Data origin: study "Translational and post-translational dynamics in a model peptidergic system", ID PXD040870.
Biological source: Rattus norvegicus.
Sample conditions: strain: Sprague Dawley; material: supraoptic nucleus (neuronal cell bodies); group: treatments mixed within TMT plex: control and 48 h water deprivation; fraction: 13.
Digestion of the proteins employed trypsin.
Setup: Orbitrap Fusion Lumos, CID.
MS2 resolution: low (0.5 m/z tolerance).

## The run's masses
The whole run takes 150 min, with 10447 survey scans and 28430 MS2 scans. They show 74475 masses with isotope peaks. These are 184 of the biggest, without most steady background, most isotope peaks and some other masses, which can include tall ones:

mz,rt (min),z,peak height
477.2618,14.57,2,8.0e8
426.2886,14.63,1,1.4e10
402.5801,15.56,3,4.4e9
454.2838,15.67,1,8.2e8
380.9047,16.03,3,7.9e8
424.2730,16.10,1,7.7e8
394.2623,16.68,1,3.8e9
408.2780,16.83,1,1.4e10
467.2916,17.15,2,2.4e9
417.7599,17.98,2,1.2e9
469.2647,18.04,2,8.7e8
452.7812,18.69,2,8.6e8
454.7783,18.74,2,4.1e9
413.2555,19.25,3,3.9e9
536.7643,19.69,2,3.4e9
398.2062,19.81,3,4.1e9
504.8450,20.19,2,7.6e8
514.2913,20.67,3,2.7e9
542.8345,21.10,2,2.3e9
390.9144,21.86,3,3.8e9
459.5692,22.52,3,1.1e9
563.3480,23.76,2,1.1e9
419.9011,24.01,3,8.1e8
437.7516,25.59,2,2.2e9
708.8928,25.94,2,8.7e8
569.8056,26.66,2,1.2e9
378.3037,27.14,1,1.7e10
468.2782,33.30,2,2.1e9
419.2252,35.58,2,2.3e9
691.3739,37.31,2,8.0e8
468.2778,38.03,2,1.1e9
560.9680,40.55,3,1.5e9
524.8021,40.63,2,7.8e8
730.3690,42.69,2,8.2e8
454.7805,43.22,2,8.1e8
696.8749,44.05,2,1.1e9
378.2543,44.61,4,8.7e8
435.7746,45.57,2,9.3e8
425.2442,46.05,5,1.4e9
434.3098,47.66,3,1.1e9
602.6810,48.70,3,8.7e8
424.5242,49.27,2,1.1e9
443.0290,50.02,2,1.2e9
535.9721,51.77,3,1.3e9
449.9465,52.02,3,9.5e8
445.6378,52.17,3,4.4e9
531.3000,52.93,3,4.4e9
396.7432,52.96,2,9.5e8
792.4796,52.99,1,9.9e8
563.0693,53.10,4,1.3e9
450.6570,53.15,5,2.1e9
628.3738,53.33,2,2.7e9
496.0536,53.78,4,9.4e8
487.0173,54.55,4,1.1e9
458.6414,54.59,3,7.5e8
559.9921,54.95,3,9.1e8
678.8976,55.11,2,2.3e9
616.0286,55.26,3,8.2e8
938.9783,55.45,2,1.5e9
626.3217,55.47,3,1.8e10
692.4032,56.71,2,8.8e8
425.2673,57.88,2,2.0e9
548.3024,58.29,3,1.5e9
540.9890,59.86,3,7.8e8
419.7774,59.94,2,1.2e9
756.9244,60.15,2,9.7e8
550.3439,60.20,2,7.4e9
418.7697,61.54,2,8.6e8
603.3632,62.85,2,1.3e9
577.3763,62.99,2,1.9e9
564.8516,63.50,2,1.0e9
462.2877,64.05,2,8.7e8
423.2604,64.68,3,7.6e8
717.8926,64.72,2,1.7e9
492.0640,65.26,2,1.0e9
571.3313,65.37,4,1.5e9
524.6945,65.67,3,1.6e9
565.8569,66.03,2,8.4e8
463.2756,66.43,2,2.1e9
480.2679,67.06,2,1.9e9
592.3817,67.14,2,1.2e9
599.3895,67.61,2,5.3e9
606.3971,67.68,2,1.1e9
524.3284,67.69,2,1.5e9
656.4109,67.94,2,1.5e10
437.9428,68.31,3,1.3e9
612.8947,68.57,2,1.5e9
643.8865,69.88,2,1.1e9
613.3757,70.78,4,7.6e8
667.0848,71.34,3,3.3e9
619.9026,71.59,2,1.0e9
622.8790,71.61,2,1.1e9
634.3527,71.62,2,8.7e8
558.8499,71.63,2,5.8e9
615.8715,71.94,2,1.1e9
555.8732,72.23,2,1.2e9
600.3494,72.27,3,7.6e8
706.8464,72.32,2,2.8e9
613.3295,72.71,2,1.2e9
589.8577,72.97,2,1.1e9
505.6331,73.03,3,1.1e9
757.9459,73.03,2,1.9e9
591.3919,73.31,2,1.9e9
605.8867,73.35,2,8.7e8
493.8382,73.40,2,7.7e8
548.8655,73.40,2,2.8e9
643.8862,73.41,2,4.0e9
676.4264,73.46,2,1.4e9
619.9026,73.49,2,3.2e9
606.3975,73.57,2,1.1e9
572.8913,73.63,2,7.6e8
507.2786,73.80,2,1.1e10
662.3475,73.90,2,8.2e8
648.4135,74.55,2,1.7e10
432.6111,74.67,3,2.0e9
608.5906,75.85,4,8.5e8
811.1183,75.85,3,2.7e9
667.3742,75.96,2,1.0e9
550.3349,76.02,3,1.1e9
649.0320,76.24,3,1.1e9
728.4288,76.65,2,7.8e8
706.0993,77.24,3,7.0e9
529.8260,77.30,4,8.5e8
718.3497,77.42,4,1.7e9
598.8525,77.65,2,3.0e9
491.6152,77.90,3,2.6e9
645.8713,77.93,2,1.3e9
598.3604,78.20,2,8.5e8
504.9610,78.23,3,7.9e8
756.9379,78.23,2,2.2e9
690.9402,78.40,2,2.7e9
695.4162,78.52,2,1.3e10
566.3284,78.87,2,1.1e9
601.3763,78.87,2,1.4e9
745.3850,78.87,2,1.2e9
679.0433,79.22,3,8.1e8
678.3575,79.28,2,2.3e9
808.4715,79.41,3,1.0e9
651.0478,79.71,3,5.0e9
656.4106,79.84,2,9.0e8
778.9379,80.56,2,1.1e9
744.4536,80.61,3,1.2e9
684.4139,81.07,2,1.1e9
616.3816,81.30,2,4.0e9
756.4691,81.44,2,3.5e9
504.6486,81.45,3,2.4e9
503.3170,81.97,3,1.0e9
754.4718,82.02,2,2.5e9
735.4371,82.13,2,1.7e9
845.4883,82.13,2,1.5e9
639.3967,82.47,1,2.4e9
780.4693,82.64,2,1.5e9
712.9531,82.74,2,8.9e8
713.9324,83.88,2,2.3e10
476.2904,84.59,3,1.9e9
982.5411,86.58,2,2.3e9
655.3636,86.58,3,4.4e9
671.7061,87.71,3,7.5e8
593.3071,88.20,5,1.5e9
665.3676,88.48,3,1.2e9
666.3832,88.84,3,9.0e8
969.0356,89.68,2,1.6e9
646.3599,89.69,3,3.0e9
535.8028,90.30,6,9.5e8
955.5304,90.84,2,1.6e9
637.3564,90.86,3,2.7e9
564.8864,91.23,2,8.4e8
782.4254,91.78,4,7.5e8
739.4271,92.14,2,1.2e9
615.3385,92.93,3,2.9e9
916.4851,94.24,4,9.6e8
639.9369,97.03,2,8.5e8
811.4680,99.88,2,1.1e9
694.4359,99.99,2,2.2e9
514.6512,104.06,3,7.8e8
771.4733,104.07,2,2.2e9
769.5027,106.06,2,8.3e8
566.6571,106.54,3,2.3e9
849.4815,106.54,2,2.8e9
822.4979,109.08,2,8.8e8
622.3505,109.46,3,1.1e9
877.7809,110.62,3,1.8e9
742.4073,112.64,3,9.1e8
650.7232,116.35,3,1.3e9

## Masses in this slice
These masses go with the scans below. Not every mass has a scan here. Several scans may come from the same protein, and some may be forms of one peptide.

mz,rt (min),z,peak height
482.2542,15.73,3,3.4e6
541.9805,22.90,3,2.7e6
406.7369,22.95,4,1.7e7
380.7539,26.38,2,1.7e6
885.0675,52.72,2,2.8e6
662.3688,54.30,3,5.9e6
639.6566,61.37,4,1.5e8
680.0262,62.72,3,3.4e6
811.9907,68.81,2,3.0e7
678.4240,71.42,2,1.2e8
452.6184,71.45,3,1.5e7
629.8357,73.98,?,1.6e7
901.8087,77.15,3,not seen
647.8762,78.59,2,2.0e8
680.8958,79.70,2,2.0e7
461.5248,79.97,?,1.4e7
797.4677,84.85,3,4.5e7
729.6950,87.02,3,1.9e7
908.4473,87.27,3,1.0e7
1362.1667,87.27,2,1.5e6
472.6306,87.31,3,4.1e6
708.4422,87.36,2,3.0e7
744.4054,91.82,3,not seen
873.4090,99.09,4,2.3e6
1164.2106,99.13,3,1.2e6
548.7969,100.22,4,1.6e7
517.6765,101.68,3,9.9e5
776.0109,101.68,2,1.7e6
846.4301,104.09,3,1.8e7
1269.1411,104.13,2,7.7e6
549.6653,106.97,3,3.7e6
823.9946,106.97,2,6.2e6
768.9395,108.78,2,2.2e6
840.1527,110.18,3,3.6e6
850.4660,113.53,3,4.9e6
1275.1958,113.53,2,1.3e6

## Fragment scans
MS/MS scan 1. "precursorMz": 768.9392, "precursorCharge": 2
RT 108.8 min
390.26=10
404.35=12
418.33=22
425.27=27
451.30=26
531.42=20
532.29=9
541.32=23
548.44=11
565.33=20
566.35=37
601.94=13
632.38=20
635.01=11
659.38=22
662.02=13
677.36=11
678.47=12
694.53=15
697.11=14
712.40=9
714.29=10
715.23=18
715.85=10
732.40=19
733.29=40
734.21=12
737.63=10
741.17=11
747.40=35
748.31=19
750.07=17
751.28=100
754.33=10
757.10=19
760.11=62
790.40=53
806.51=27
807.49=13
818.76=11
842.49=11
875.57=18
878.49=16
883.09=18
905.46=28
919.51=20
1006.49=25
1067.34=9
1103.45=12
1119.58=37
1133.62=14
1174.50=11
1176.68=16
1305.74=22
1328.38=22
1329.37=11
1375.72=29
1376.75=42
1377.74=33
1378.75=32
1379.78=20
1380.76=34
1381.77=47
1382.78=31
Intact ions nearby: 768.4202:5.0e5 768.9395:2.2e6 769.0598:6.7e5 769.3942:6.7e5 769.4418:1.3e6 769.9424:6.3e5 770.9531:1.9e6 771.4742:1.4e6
Matches:
* (+304.21)-LIQFLQEEGR	almost certain
Peak annotations: 390.26 a1; 418.33 b1; 531.42 b2; 532.29 b2 iso1; 659.38 b3; 760.11 p-H2O 2+; 806.51 b4; 807.49 b4 iso1; 878.49 y7; 919.51 b5; 1006.49 y8; 1119.58 y9; 1176.68 b7; 1305.74 b8

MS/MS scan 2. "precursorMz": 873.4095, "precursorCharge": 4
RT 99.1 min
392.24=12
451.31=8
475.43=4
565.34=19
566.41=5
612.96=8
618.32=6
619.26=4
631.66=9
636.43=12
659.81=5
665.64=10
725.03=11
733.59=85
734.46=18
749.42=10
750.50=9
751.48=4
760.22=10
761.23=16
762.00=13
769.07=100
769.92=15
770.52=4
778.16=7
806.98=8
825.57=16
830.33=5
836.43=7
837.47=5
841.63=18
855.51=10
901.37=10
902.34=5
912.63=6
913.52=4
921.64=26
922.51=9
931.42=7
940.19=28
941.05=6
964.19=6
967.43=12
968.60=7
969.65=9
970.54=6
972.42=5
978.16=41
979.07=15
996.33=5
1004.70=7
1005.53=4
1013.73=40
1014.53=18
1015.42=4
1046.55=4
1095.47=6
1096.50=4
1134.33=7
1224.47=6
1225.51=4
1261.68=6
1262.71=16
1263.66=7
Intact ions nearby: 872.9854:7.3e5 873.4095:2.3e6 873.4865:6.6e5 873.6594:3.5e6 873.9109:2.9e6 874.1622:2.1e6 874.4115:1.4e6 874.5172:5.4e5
Matches:
* (+304.21)-SPEMSMQEDC(+57.02)INDIAPMQTDEQANK(+304.21)	almost certain
Peak annotations: 392.24 b1; 451.31 y1; 565.34 y2; 566.41 y2 iso1; 618.32 b3; 636.43 y3; 733.59 y10 2+; 749.42 b4; 769.07 y11 2+; 806.98 b11 2+; 825.57 y12 2+; 836.43 b5; 921.64 b13 2+; 940.19 y14 2+; 967.43 b6; 968.60 b6 iso1; 978.16 b14 2+; 1013.73 b15 2+; 1095.47 b7; 1096.50 b7 iso1; 1224.47 b8; 1225.51 b8 iso1; 1262.71 y19 2+

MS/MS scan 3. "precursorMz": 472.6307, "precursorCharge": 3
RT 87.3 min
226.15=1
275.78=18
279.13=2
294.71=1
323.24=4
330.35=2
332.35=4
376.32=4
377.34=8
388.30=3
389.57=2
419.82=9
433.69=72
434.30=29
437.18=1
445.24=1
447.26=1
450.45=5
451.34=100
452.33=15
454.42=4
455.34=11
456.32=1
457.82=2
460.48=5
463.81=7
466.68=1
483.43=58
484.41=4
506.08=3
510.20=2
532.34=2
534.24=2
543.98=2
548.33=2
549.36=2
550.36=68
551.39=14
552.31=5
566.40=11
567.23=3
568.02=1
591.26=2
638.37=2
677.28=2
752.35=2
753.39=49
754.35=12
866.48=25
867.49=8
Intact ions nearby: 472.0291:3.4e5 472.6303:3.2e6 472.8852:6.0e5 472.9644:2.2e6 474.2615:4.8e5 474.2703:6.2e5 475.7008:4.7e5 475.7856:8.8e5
Matches:
* (+304.21)-FVSDIVK(+304.21)	almost certain
Peak annotations: 275.78 y2 2+; 332.35 y3 2+; 377.34 b4 2+; 433.69 b5 2+ or y5 2+; 451.34 y1; 483.43 b6 2+; 550.36 y2; 638.37 b3; 753.39 b4; 754.35 b4 iso1; 866.48 b5; 867.49 b5 iso1

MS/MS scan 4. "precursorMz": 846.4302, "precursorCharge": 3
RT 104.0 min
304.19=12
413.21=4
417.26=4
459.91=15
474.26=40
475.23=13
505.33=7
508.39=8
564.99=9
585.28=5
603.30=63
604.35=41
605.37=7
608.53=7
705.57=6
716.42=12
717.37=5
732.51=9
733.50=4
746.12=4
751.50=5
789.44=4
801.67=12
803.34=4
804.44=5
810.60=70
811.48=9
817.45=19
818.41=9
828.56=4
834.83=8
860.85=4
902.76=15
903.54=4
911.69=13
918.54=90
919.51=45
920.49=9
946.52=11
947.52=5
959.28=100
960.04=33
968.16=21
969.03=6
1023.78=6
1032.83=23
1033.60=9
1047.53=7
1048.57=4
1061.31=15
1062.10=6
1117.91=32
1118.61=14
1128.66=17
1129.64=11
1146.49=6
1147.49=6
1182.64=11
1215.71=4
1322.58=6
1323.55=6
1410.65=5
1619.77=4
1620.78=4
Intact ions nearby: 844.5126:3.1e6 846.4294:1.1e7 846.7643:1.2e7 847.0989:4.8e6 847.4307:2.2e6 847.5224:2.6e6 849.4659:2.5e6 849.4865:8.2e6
Matches:
* (+304.21)-SLVQDAPLSDC(+57.02)TETIEGLER	almost certain
Peak annotations: 304.19 y2; 417.26 y3; 459.91 b6 2+; 474.26 y4; 475.23 y4 iso1; 505.33 b2; 564.99 b8 2+; 585.28 y5-H2O; 603.30 y5; 705.57 y12 2+; 716.42 y6; 717.37 y6 iso1; 732.51 b4; 733.50 b4 iso1; 746.12 b11 2+; 810.60 y14 2+; 817.45 y7; 818.41 y7 iso1; 860.85 b13 2+; 911.69 b14 2+; 918.54 b6; 919.51 b6 iso1; 946.52 y8; 947.52 y8 iso1; 959.28 b15-H2O 2+; 968.16 b15 2+; 1032.83 b16 2+; 1047.53 y9; 1048.57 y9 iso1; 1061.31 b17 2+; 1117.91 b18 2+; 1128.66 b8; 1129.64 b8 iso1; 1215.71 b9; 1322.58 y11; 1323.55 y11 iso1; 1619.77 y14; 1620.78 y14 iso1

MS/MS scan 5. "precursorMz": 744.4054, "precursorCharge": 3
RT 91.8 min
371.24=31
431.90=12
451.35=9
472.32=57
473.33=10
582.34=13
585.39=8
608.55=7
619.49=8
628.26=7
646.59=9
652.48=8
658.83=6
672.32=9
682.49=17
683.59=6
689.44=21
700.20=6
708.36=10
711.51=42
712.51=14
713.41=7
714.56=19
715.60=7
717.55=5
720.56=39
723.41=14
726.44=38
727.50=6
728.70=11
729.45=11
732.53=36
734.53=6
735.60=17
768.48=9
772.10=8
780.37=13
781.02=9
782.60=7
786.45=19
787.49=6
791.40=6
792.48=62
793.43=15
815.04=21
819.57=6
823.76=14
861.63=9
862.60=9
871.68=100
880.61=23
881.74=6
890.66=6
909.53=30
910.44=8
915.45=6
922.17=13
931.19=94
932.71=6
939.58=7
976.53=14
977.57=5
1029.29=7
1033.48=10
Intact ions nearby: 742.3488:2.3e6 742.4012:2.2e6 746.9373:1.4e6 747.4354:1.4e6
Matches:
* (+304.21)-NYPLPSPAATEGGSLTPVR	almost certain
Peak annotations: 371.24 y3; 472.32 y4; 473.33 y4 iso1; 582.34 b2; 585.39 y5; 608.55 b9 2+; 619.49 y13-H2O 2+; 628.26 y13 2+; 658.83 b10 2+; 672.32 y6 or y14 2+; 711.51 y15-H2O 2+ or y7-H2O; 714.56 b11-H2O 2+; 720.56 y15 2+; 723.41 b11 2+; 729.45 y7; 780.37 b13 2+; 786.45 y8; 787.49 y8 iso1; 792.48 b4; 793.43 b4 iso1; 815.04 b14-H2O 2+; 871.68 b15-H2O 2+; 880.61 b15 2+; 915.45 y9; 922.17 b16-H2O 2+; 931.19 b16 2+; 976.53 b6; 977.57 b6 iso1; 1029.29 b18 2+

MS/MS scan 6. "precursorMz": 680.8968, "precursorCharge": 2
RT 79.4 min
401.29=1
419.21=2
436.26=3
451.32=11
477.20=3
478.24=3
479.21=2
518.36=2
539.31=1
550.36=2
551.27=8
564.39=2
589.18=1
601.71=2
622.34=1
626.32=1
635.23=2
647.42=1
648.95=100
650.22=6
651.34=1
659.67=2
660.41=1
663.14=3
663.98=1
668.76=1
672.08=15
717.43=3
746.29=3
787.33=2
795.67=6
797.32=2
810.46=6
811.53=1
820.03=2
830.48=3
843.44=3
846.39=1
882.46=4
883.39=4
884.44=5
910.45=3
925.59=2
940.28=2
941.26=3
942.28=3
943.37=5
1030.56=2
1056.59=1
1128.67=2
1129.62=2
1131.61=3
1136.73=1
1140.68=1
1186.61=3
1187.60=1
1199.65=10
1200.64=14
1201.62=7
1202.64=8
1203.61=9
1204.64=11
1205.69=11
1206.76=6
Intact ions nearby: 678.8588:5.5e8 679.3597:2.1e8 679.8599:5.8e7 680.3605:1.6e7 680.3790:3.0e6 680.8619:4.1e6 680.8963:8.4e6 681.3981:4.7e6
Matches:
* (+304.21)-NVAQLINER	highly likely
Peak annotations: 419.21 b1; 518.36 b2; 672.08 p-H2O 2+; 717.43 b4; 830.48 b5; 843.44 y7; 943.37 b6; 1186.61 b8; 1187.60 b8 iso1

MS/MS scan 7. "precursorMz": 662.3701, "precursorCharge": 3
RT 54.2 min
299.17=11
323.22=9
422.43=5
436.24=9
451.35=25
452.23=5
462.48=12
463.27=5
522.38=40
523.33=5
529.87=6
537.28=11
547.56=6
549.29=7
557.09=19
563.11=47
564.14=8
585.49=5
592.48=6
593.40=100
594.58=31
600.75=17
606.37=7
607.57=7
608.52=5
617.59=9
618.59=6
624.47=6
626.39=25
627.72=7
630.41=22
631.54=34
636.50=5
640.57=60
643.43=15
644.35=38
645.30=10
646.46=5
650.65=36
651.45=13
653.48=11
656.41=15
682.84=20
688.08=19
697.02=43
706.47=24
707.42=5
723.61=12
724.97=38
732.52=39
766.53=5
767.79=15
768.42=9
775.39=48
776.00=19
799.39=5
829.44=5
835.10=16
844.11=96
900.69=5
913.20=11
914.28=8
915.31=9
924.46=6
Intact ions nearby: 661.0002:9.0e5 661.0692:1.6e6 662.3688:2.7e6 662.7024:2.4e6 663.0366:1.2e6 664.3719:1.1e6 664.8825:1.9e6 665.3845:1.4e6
Matches:
* NAIHTYVQAGSHIAAK(+304.21)	almost certain
Peak annotations: 299.17 b3; 422.43 y5 2+; 436.24 b4; 451.35 y1; 452.23 y1 iso1; 522.38 y2; 523.33 y2 iso1; 529.87 y8 2+; 537.28 b5; 563.11 y13 3+ or b11-H2O 2+; 593.40 y3; 594.58 y3 iso1; 631.54 b12-H2O 2+; 640.57 b12 2+; 643.43 y10 2+; 656.41 p-H2O 3+; 688.08 b13-H2O 2+; 697.02 b13 2+; 706.47 y4; 707.42 y4 iso1; 723.61 b14-H2O 2+; 724.97 y11 2+; 732.52 b14 2+; 767.79 b15 2+; 775.39 y12 2+; 799.39 b7; 844.11 y13 2+; 900.69 y14 2+

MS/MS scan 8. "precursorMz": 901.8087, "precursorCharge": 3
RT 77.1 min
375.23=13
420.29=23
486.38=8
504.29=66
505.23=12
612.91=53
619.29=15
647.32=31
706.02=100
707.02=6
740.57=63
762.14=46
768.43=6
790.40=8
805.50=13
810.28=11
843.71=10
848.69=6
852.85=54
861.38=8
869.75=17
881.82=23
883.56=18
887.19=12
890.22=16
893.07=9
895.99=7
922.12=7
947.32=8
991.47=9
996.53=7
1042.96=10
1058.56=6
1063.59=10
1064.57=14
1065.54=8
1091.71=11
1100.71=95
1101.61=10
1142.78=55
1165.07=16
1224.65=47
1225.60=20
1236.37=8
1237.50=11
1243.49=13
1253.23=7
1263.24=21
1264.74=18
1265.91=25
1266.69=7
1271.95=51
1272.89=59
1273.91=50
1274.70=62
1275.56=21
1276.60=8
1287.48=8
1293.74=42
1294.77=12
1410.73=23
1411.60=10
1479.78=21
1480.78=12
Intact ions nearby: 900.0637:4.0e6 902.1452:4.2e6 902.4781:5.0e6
Matches:
* (+304.21)-DAYRPTTDADK(+304.21)IEDEVTR	almost certain
Peak annotations: 375.23 y3; 420.29 b1; 486.38 y4-H2O; 504.29 y4; 505.23 y4 iso1; 612.91 b8 2+; 619.29 y5; 706.02 b10 2+; 740.57 y10 2+; 762.14 y17 3+; 810.28 b16 3+ or b4; 848.69 y12 2+; 861.38 y7; 890.22 y13-H2O 2+; 895.99 p-H2O 3+; 922.12 b11 2+; 947.32 y14 2+; 991.47 b6-NH3; 1042.96 b13 2+; 1091.71 b14-H2O 2+ or b7-H2O; 1100.71 b14 2+; 1142.78 y17 2+; 1165.07 b15 2+; 1224.65 b8; 1225.60 b8 iso1; 1293.74 y8; 1294.77 y8 iso1; 1410.73 b10; 1411.60 b10 iso1; 1479.78 y10; 1480.78 y10 iso1

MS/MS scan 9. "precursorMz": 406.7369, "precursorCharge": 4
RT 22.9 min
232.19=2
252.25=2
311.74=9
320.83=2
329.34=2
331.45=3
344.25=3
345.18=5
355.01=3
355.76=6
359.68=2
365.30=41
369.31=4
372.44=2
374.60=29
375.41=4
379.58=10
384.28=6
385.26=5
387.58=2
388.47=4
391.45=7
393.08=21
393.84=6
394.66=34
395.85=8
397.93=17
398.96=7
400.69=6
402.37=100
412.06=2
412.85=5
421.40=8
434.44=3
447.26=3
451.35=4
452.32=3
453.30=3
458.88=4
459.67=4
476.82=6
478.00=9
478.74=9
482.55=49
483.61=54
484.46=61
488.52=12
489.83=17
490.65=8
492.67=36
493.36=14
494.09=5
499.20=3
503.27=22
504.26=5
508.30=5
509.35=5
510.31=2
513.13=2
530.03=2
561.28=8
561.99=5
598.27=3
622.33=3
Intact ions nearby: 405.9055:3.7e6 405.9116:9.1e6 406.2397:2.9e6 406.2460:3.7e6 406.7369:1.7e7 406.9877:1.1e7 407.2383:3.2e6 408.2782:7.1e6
Matches:
* (+304.21)-K(+304.21)SC(+57.02)HTGLGR	almost certain
Peak annotations: 232.19 y2; 311.74 y6-H2O 2+; 345.18 y3; 374.60 b4 3+; 492.67 b3 2+; 503.27 y5; 504.26 y5 iso1; 561.28 b4 2+

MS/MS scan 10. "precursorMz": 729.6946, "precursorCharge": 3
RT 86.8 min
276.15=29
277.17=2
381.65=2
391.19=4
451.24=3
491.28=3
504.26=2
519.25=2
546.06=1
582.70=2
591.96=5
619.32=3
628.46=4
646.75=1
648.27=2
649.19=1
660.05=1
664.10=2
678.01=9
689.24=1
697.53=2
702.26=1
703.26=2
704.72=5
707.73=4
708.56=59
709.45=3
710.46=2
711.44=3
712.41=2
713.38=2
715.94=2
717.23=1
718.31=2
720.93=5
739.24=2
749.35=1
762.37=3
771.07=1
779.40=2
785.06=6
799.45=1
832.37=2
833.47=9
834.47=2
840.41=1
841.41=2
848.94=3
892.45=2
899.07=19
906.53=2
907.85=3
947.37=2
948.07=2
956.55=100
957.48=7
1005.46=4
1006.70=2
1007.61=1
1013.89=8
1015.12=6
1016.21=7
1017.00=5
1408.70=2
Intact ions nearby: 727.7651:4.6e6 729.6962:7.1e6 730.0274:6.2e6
Matches:
* (+304.21)-ADRDQYELLC(+57.02)LDN(+0.98)TR	almost certain
Peak annotations: 276.15 y2; 381.65 b4 2+; 391.19 y3; 491.28 b2; 591.96 b7 2+; 619.32 y5; 779.40 y6; 785.06 b10 2+; 841.41 b11 2+; 848.94 y13 2+; 892.45 y7; 899.07 b12 2+; 956.55 b13 2+; 1005.46 y8; 1408.70 b9

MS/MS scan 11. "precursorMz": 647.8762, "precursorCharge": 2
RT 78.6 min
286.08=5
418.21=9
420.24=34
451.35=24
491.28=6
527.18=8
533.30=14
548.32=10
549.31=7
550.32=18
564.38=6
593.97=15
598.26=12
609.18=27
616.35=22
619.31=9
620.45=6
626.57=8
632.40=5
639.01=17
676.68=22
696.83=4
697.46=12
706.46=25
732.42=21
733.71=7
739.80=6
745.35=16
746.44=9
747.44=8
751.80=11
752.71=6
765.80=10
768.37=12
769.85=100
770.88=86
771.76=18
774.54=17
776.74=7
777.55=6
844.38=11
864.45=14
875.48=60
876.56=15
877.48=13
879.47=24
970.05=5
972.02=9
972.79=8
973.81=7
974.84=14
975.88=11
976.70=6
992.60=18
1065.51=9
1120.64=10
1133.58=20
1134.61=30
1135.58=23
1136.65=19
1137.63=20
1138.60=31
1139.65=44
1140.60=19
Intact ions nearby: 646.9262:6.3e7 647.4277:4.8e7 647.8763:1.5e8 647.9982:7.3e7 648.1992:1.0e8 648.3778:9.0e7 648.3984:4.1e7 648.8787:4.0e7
Matches:
* (+304.21)-DAQLFIQR	almost certain
Peak annotations: 286.08 y2-NH3; 420.24 b1; 491.28 b2; 619.31 b3; 639.01 p-H2O 2+; 732.42 b4; 875.48 y7; 876.56 y7 iso1; 879.47 b5; 992.60 b6; 1120.64 b7

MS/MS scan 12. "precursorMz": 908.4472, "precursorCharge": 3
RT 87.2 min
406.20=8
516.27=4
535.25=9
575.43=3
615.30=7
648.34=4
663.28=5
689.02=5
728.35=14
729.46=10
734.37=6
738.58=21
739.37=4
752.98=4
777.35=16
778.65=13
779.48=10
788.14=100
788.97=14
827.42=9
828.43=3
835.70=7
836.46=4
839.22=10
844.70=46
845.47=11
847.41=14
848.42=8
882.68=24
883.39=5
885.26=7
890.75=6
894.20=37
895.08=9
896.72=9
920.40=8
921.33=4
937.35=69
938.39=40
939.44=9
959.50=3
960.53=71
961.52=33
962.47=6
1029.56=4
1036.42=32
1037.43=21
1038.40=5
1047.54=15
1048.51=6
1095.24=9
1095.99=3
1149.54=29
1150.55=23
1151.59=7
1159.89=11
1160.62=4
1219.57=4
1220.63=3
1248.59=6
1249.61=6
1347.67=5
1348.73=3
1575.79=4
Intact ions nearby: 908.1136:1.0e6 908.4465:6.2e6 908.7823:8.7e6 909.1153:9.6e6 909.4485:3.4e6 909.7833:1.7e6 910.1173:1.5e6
Matches:
* (+304.21)-GEQDLISN(+0.98)GQQVLVC(+57.02)NQEGSSR	highly likely
Peak annotations: 406.20 y4; 535.25 y5; 575.43 y10 2+; 663.28 y6; 689.02 y12 2+; 734.37 b4; 738.58 b11 2+; 752.98 y13 2+; 777.35 y7; 788.14 b12 2+; 839.22 y15 2+; 844.70 b13 2+; 847.41 b5; 848.42 b5 iso1; 882.68 y16 2+; 894.20 b14 2+; 920.40 y8-NH3; 921.33 y8-NH3 iso1; 937.35 y8; 938.39 y8 iso1; 960.53 b6; 961.52 b6 iso1; 1029.56 b7-H2O; 1036.42 y9; 1037.43 y9 iso1; 1047.54 b7; 1048.51 b7 iso1; 1095.24 b17 2+; 1149.54 y10; 1150.55 y10 iso1; 1159.89 b18 2+; 1219.57 b9; 1220.63 b9 iso1; 1248.59 y11; 1347.67 b10; 1348.73 b10 iso1

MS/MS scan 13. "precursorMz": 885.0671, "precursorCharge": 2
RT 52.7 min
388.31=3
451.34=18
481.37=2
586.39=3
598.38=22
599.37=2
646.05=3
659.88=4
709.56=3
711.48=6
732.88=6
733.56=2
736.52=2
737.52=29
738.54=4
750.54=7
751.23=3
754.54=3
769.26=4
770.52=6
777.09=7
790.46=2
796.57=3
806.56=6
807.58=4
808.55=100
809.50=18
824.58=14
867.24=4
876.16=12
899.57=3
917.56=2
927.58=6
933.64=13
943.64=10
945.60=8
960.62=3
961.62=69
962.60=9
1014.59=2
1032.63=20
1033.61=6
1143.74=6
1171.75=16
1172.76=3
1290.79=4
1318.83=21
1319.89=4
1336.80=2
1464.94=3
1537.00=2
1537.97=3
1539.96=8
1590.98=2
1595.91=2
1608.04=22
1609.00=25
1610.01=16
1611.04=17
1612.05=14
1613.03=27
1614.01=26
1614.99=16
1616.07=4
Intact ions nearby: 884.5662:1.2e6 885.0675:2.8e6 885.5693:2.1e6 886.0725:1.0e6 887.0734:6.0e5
Matches:
* (+304.21)-K(+304.21)SHPLFK(+304.21)	almost certain
Peak annotations: 451.34 y1; 586.39 b5 2+; 598.38 y2; 599.37 y2 iso1; 659.88 b6 2+; 709.56 a1; 711.48 y3; 737.52 b1; 738.54 b1 iso1; 790.46 y4-H2O; 796.57 a2; 806.56 b2-H2O; 808.55 y4; 809.50 y4 iso1; 824.58 b2; 876.16 p-H2O 2+; 927.58 y5-H2O; 933.64 a3; 943.64 b3-H2O; 945.60 y5; 961.62 b3; 962.60 b3 iso1; 1014.59 y6-H2O; 1032.63 y6; 1033.61 y6 iso1; 1143.74 a5; 1171.75 b5; 1172.76 b5 iso1; 1290.79 a6; 1318.83 b6; 1319.89 b6 iso1

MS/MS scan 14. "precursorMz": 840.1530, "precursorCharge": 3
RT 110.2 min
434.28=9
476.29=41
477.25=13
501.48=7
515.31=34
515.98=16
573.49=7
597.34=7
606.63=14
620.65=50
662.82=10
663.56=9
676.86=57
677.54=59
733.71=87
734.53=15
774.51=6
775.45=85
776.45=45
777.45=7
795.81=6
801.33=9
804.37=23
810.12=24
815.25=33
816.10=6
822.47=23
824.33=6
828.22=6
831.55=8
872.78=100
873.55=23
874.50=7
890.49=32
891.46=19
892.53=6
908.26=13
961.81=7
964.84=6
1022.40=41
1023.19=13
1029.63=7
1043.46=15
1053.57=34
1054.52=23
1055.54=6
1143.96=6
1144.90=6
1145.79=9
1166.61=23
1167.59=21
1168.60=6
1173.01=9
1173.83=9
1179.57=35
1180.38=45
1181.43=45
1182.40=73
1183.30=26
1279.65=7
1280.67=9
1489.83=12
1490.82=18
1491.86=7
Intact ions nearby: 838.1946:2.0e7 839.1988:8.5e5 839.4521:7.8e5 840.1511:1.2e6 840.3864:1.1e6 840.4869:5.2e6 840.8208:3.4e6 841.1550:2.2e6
Matches:
* (+304.21)-EYK(+304.21)PLIIYN(+0.98)AIDSLTR	almost certain
Peak annotations: 434.28 b1; 476.29 y4; 477.25 y4 iso1; 515.31 b3 2+; 597.34 b2; 620.65 b5 2+; 676.86 b6 2+; 733.71 b7 2+; 775.45 y7; 776.45 y7 iso1; 815.25 b8 2+; 872.78 b9 2+; 890.49 y8; 891.46 y8 iso1; 908.26 b10 2+; 961.81 y14 2+; 964.84 b11 2+; 1022.40 b12 2+; 1029.63 b3; 1043.46 y15 2+; 1053.57 y9; 1054.52 y9 iso1; 1166.61 y10; 1167.59 y10 iso1; 1173.01 b15 2+; 1279.65 y11; 1489.83 y13

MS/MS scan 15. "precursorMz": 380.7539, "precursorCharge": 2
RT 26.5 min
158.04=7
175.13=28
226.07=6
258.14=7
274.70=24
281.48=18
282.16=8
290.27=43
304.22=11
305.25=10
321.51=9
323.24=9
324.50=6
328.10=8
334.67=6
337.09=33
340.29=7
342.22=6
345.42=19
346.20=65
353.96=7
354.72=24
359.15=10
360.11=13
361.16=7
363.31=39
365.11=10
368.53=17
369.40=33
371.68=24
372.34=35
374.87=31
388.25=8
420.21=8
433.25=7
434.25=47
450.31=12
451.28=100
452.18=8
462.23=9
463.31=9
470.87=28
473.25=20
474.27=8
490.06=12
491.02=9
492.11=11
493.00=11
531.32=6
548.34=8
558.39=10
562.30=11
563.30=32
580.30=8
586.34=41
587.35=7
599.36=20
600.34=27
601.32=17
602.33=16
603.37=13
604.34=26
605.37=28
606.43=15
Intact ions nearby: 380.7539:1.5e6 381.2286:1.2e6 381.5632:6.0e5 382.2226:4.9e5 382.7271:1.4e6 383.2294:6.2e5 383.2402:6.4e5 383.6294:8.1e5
Matches: none found

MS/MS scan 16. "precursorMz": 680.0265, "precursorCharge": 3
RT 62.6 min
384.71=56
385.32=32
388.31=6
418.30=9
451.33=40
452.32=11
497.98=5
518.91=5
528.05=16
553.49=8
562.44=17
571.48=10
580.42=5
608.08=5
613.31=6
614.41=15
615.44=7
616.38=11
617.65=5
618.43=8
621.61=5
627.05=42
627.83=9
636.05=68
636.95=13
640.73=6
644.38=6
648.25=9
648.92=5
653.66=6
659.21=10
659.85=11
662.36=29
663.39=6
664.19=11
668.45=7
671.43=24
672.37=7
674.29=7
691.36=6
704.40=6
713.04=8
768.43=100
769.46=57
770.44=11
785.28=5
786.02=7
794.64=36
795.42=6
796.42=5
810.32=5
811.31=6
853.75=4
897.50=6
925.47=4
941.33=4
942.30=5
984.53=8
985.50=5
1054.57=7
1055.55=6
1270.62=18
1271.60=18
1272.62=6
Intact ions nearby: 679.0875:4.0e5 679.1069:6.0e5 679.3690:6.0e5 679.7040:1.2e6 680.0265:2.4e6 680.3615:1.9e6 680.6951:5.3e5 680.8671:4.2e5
Matches:
* TDFK(+304.21)EESEPGYK(+304.21)	almost certain
Peak annotations: 384.71 y4 2+; 451.33 y1; 452.32 y1 iso1; 528.05 b6 2+; 562.44 b7-H2O 2+; 571.48 b7 2+; 614.41 y2; 615.44 y2 iso1; 627.05 b8-H2O 2+; 636.05 b8 2+; 671.43 y3; 672.37 y3 iso1; 713.04 b10 2+; 768.43 y4; 769.46 y4 iso1; 794.64 b11 2+; 897.50 y5; 925.47 b5; 984.53 y6; 985.50 y6 iso1; 1054.57 b6; 1055.55 b6 iso1; 1270.62 b8

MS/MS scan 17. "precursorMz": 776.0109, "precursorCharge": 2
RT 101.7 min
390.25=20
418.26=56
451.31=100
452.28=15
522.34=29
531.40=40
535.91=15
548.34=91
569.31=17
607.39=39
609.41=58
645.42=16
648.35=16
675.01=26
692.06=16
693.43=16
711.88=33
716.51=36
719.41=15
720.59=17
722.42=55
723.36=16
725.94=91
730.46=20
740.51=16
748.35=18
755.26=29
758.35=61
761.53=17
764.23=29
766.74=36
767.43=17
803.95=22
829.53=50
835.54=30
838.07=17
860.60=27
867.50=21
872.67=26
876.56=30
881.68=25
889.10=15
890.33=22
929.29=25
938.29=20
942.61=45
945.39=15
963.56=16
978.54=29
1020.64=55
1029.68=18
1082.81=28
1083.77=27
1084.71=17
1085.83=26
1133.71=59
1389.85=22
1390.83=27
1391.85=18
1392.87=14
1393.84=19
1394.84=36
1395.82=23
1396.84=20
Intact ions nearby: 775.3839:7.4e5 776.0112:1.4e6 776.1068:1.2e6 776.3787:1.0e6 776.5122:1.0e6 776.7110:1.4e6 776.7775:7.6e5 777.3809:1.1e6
Matches:
* (+304.21)-ILGGAILSAK(+304.21)	almost certain
Peak annotations: 390.25 a1; 418.26 b1; 451.31 y1; 452.28 y1 iso1; 522.34 y2; 531.40 b2; 609.41 y3; 645.42 b4; 716.51 b5; 722.42 y4; 723.36 y4 iso1; 766.74 p-H2O 2+; 829.53 b6; 835.54 y5; 942.61 b7; 963.56 y7; 1020.64 y8; 1029.68 b8; 1133.71 y9

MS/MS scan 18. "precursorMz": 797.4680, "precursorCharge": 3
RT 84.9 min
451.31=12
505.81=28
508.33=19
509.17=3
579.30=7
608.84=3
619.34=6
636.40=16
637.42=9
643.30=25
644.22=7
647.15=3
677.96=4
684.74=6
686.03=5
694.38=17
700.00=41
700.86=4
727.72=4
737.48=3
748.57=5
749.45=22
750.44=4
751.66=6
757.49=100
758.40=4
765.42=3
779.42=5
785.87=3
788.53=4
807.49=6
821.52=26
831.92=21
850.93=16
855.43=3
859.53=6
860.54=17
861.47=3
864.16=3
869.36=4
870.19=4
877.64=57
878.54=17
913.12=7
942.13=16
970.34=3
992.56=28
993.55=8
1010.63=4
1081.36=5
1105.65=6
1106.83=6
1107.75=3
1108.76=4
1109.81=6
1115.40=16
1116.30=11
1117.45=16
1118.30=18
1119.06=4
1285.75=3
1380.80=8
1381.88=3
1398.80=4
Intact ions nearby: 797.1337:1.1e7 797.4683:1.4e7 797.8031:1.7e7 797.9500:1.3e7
Matches:
* (+304.21)-K(+304.21)GTDFQLN(+0.98)QLQGK(+304.21)	highly likely
Peak annotations: 451.31 y1; 505.81 b4 2+; 508.33 y2; 509.17 y2 iso1; 579.30 b5 2+; 619.34 y3-NH3; 636.40 y3; 643.30 b6 2+; 700.00 b7 2+; 737.48 b1; 749.45 y4; 750.44 y4 iso1; 757.49 b8 2+; 821.52 b9 2+; 859.53 y5-H2O; 860.54 y5-NH3; 861.47 y5-NH3 iso1; 877.64 y5; 942.13 b11 2+; 992.56 y6; 1010.63 b4; 1105.65 y7; 1285.75 b6; 1380.80 y9; 1381.88 y9 iso1; 1398.80 b7

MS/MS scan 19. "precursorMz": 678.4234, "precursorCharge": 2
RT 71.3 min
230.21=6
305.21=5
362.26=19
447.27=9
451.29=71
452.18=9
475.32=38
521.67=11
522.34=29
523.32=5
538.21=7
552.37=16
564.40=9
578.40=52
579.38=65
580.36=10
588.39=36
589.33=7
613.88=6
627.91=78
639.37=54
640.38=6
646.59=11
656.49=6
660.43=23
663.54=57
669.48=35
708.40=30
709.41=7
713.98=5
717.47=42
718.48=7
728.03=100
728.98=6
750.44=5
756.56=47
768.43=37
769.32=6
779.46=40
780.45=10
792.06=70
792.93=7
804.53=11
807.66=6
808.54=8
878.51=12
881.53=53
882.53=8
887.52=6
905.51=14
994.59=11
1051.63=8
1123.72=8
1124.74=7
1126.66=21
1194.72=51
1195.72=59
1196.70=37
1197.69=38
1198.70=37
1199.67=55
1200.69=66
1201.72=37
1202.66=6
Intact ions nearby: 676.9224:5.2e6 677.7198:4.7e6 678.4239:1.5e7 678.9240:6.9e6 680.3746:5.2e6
Matches:
* (+304.21)-GILESTK(+304.21)	almost certain
Peak annotations: 362.26 b1; 447.27 a2; 451.29 y1; 452.18 y1 iso1; 475.32 b2; 552.37 y2; 588.39 b3; 589.33 b3 iso1; 639.37 y3; 640.38 y3 iso1; 669.48 p-H2O 2+; 717.47 b4; 718.48 b4 iso1; 750.44 y4-H2O; 768.43 y4; 769.32 y4 iso1; 804.53 b5; 881.53 y5; 882.53 y5 iso1; 887.52 b6-H2O; 905.51 b6; 994.59 y6

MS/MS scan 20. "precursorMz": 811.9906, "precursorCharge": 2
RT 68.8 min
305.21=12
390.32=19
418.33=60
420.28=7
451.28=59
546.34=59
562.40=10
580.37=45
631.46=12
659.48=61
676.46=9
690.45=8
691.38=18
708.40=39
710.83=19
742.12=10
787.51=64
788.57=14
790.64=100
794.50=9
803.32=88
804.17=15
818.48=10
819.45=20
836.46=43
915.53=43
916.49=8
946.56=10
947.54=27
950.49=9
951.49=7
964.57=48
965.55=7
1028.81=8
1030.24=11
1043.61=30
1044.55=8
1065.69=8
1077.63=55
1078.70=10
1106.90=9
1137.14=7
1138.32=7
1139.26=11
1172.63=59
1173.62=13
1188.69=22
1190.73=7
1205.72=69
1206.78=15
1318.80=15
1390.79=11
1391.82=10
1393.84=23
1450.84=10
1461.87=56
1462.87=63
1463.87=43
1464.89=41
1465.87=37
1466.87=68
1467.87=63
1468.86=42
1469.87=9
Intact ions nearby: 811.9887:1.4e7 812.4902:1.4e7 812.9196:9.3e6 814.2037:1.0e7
Matches:
* (+304.21)-LQLQQQEK(+304.21)	almost certain
Peak annotations: 390.32 a1; 418.33 b1; 451.28 y1; 546.34 b2; 562.40 y2-H2O; 580.37 y2; 631.46 a3; 659.48 b3; 690.45 y3-H2O; 691.38 y3-NH3; 708.40 y3; 787.51 b4; 788.57 b4 iso1; 803.32 p-H2O 2+; 818.48 y4-H2O; 819.45 y4-NH3; 836.46 y4; 915.53 b5; 916.49 b5 iso1; 946.56 y5-H2O; 947.54 y5-NH3; 964.57 y5; 965.55 y5 iso1; 1043.61 b6; 1044.55 b6 iso1; 1077.63 y6; 1078.70 y6 iso1; 1172.63 b7; 1173.62 b7 iso1; 1188.69 y7-NH3; 1205.72 y7; 1206.78 y7 iso1

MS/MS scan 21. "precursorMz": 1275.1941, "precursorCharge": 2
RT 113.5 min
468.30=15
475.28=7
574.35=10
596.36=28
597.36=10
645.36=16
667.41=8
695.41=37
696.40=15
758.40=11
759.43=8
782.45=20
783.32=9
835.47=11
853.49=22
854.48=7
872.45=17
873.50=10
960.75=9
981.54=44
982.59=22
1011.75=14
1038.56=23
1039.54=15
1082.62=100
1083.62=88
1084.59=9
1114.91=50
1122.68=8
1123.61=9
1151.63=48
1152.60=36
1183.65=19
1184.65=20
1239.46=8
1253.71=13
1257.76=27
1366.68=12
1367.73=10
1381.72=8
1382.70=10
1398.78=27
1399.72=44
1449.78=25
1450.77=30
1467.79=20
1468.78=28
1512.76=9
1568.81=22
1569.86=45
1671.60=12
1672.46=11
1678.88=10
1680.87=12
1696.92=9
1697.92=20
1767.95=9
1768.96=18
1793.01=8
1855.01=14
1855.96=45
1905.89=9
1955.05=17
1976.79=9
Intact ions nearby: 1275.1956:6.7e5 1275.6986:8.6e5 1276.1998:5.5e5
Matches:
* (+304.21)-YQVSAQGIQSTPLNLAVNWR	almost certain
Peak annotations: 468.30 b1; 475.28 y3; 574.35 y4; 596.36 b2; 597.36 b2 iso1; 645.36 y5; 667.41 a3; 695.41 b3; 696.40 b3 iso1; 758.40 y6; 782.45 b4; 783.32 b4 iso1; 835.47 b5-H2O; 853.49 b5; 872.45 y7; 873.50 y7 iso1; 981.54 b6; 982.59 b6 iso1; 1038.56 b7; 1039.54 b7 iso1; 1082.62 y9; 1123.61 a8; 1151.63 b8; 1152.60 b8 iso1; 1183.65 y10; 1253.71 y11-NH3; 1366.68 b10; 1367.73 b10 iso1; 1381.72 y12-NH3; 1398.78 y12; 1449.78 b11-H2O; 1450.77 b11-NH3; 1467.79 b11; 1568.81 y14; 1678.88 y15-H2O; 1696.92 y15; 1767.95 y16; 1855.01 y17

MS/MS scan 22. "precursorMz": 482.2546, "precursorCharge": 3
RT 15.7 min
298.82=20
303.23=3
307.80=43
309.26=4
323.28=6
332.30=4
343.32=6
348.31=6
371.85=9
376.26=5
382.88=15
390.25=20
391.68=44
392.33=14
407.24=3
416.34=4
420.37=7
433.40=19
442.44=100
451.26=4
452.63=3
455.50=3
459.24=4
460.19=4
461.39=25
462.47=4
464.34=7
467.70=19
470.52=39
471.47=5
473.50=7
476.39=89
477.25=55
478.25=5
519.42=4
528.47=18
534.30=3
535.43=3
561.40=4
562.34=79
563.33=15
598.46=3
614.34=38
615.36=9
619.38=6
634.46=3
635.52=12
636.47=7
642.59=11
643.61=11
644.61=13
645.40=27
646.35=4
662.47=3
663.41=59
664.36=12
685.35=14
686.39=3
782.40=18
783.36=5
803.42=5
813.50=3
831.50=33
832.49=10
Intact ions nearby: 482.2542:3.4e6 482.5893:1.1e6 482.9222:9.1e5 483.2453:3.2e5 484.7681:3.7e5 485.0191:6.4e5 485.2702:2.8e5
Matches:
* (+304.21)-AGETPAHSSAGR	almost certain
Peak annotations: 298.82 y6-H2O 2+; 303.23 y3; 307.80 y6 2+; 343.32 y7 2+; 348.31 a1; 376.26 b1; 382.88 y8-H2O 2+; 390.25 y4; 391.68 y8 2+; 433.40 b2 or y9-H2O 2+; 442.44 y9 2+; 459.24 y5-H2O; 476.39 p-H2O 3+; 477.25 y5; 478.25 y5 iso1; 528.47 b8 2+; 535.43 y11 2+; 562.34 b3; 563.33 b3 iso1; 614.34 y6; 615.36 y6 iso1; 645.40 b4-H2O; 646.35 b4-H2O iso1; 663.41 b4; 664.36 b4 iso1; 685.35 y7; 686.39 y7 iso1; 782.40 y8; 783.36 y8 iso1; 813.50 b6-H2O; 831.50 b6; 832.49 b6 iso1

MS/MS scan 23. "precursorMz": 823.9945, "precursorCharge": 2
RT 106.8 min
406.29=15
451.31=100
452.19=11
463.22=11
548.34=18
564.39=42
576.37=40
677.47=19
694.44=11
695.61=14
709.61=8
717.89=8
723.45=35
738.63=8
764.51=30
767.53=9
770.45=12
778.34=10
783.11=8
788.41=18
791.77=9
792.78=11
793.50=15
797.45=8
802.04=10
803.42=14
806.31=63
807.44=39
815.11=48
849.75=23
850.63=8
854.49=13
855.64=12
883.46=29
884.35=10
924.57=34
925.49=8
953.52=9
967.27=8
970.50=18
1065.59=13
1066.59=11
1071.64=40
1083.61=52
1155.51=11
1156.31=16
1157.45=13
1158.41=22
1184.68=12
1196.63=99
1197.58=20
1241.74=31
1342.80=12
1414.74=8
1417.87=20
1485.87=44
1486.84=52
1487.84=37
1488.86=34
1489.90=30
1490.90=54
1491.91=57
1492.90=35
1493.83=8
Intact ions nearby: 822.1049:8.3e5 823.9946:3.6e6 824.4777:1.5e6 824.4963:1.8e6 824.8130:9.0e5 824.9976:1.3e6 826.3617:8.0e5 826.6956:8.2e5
Matches:
* (+304.21)-TGLFC(+57.02)SLIK(+304.21)	almost certain
Peak annotations: 406.29 b1; 451.31 y1; 452.19 y1 iso1; 463.22 b2; 548.34 a3; 564.39 y2; 576.37 b3; 677.47 y3; 723.45 b4; 764.51 y4; 815.11 p-H2O 2+; 883.46 b5; 884.35 b5 iso1; 924.57 y5; 925.49 y5 iso1; 970.50 b6; 1065.59 b7-H2O; 1066.59 b7-H2O iso1; 1071.64 y6; 1083.61 b7; 1184.68 y7; 1196.63 b8; 1197.58 b8 iso1; 1241.74 y8

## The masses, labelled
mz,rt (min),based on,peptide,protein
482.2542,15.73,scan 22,(+304.21)-AGETPAHSSAGR,Washc2
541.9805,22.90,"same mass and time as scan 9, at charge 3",(+304.21)-K(+304.21)SC(+57.02)HTGLGR,Tf
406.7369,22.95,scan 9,(+304.21)-K(+304.21)SC(+57.02)HTGLGR,Tf
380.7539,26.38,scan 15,no label,-
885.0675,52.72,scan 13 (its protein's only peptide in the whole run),(+304.21)-K(+304.21)SHPLFK(+304.21),Mt-cyb (rests on one peptide)
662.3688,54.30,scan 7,NAIHTYVQAGSHIAAK(+304.21),Cat
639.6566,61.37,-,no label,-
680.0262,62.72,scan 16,TDFK(+304.21)EESEPGYK(+304.21),Qars1
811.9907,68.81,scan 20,(+304.21)-LQLQQQEK(+304.21),Macf1
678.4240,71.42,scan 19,(+304.21)-GILESTK(+304.21),Naxd
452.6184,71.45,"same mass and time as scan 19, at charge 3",(+304.21)-GILESTK(+304.21),Naxd
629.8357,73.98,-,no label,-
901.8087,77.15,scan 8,(+304.21)-DAYRPTTDADK(+304.21)IEDEVTR,Macf1
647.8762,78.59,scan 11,(+304.21)-DAQLFIQR,Cat
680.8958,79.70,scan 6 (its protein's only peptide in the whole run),(+304.21)-NVAQLINER,Arhgef4 (rests on one peptide)
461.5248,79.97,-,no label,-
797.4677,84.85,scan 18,(+304.21)-K(+304.21)GTDFQLN(+0.98)QLQGK(+304.21),Tf
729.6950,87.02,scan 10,(+304.21)-ADRDQYELLC(+57.02)LDN(+0.98)TR,Tf
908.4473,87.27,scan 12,(+304.21)-GEQDLISN(+0.98)GQQVLVC(+57.02)NQEGSSR,Naxd
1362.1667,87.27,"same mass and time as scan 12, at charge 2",(+304.21)-GEQDLISN(+0.98)GQQVLVC(+57.02)NQEGSSR,Naxd
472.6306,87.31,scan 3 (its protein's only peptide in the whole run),(+304.21)-FVSDIVK(+304.21),Mpdz (rests on one peptide)
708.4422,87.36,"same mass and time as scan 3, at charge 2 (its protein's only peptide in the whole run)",(+304.21)-FVSDIVK(+304.21),Mpdz (rests on one peptide)
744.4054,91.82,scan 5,(+304.21)-NYPLPSPAATEGGSLTPVR,Rptor
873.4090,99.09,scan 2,(+304.21)-SPEMSMQEDC(+57.02)INDIAPMQTDEQANK(+304.21),Oga
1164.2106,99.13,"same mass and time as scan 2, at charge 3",(+304.21)-SPEMSMQEDC(+57.02)INDIAPMQTDEQANK(+304.21),Oga
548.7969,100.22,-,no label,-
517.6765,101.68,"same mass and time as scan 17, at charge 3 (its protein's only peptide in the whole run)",(+304.21)-ILGGAILSAK(+304.21),Pnma3 (rests on one peptide)
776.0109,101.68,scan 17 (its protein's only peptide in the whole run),(+304.21)-ILGGAILSAK(+304.21),Pnma3 (rests on one peptide)
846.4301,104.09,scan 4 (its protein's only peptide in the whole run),(+304.21)-SLVQDAPLSDC(+57.02)TETIEGLER,Add1 (rests on one peptide)
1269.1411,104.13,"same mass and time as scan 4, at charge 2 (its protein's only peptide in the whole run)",(+304.21)-SLVQDAPLSDC(+57.02)TETIEGLER,Add1 (rests on one peptide)
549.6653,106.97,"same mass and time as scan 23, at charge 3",(+304.21)-TGLFC(+57.02)SLIK(+304.21),Dgkb
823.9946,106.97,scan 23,(+304.21)-TGLFC(+57.02)SLIK(+304.21),Dgkb
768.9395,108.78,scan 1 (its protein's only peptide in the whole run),(+304.21)-LIQFLQEEGR,Ccdc8 (rests on one peptide)
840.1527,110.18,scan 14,(+304.21)-EYK(+304.21)PLIIYN(+0.98)AIDSLTR,Gnaz
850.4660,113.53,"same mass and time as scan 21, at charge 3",(+304.21)-YQVSAQGIQSTPLNLAVNWR,Sgip1
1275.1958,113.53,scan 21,(+304.21)-YQVSAQGIQSTPLNLAVNWR,Sgip1

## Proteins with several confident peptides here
- Scans 7 and 11: 2 peptides of Catalase (Cat, P04762). These scans cover residues 469-476 and 507-522 of its 527 residues.
- Scans 8 and 20: 2 peptides of Microtubule-actin cross-linking factor 1 (Macf1, D3ZHV2). These scans cover residues 2138-2145 and 5153-5170 of its 5430 residues.
- Scans 9, 10 and 18: 3 peptides of Serotransferrin (Tf, P12346). These scans cover residues 122-143 and 237-251 of its 698 residues.
- Scans 12 and 19: 2 peptides of ATP-dependent (S)-NAD(P)H-hydrate dehydratase (Naxd, D4AAT7). These scans cover residues 162-168 and 243-264 of its 343 residues.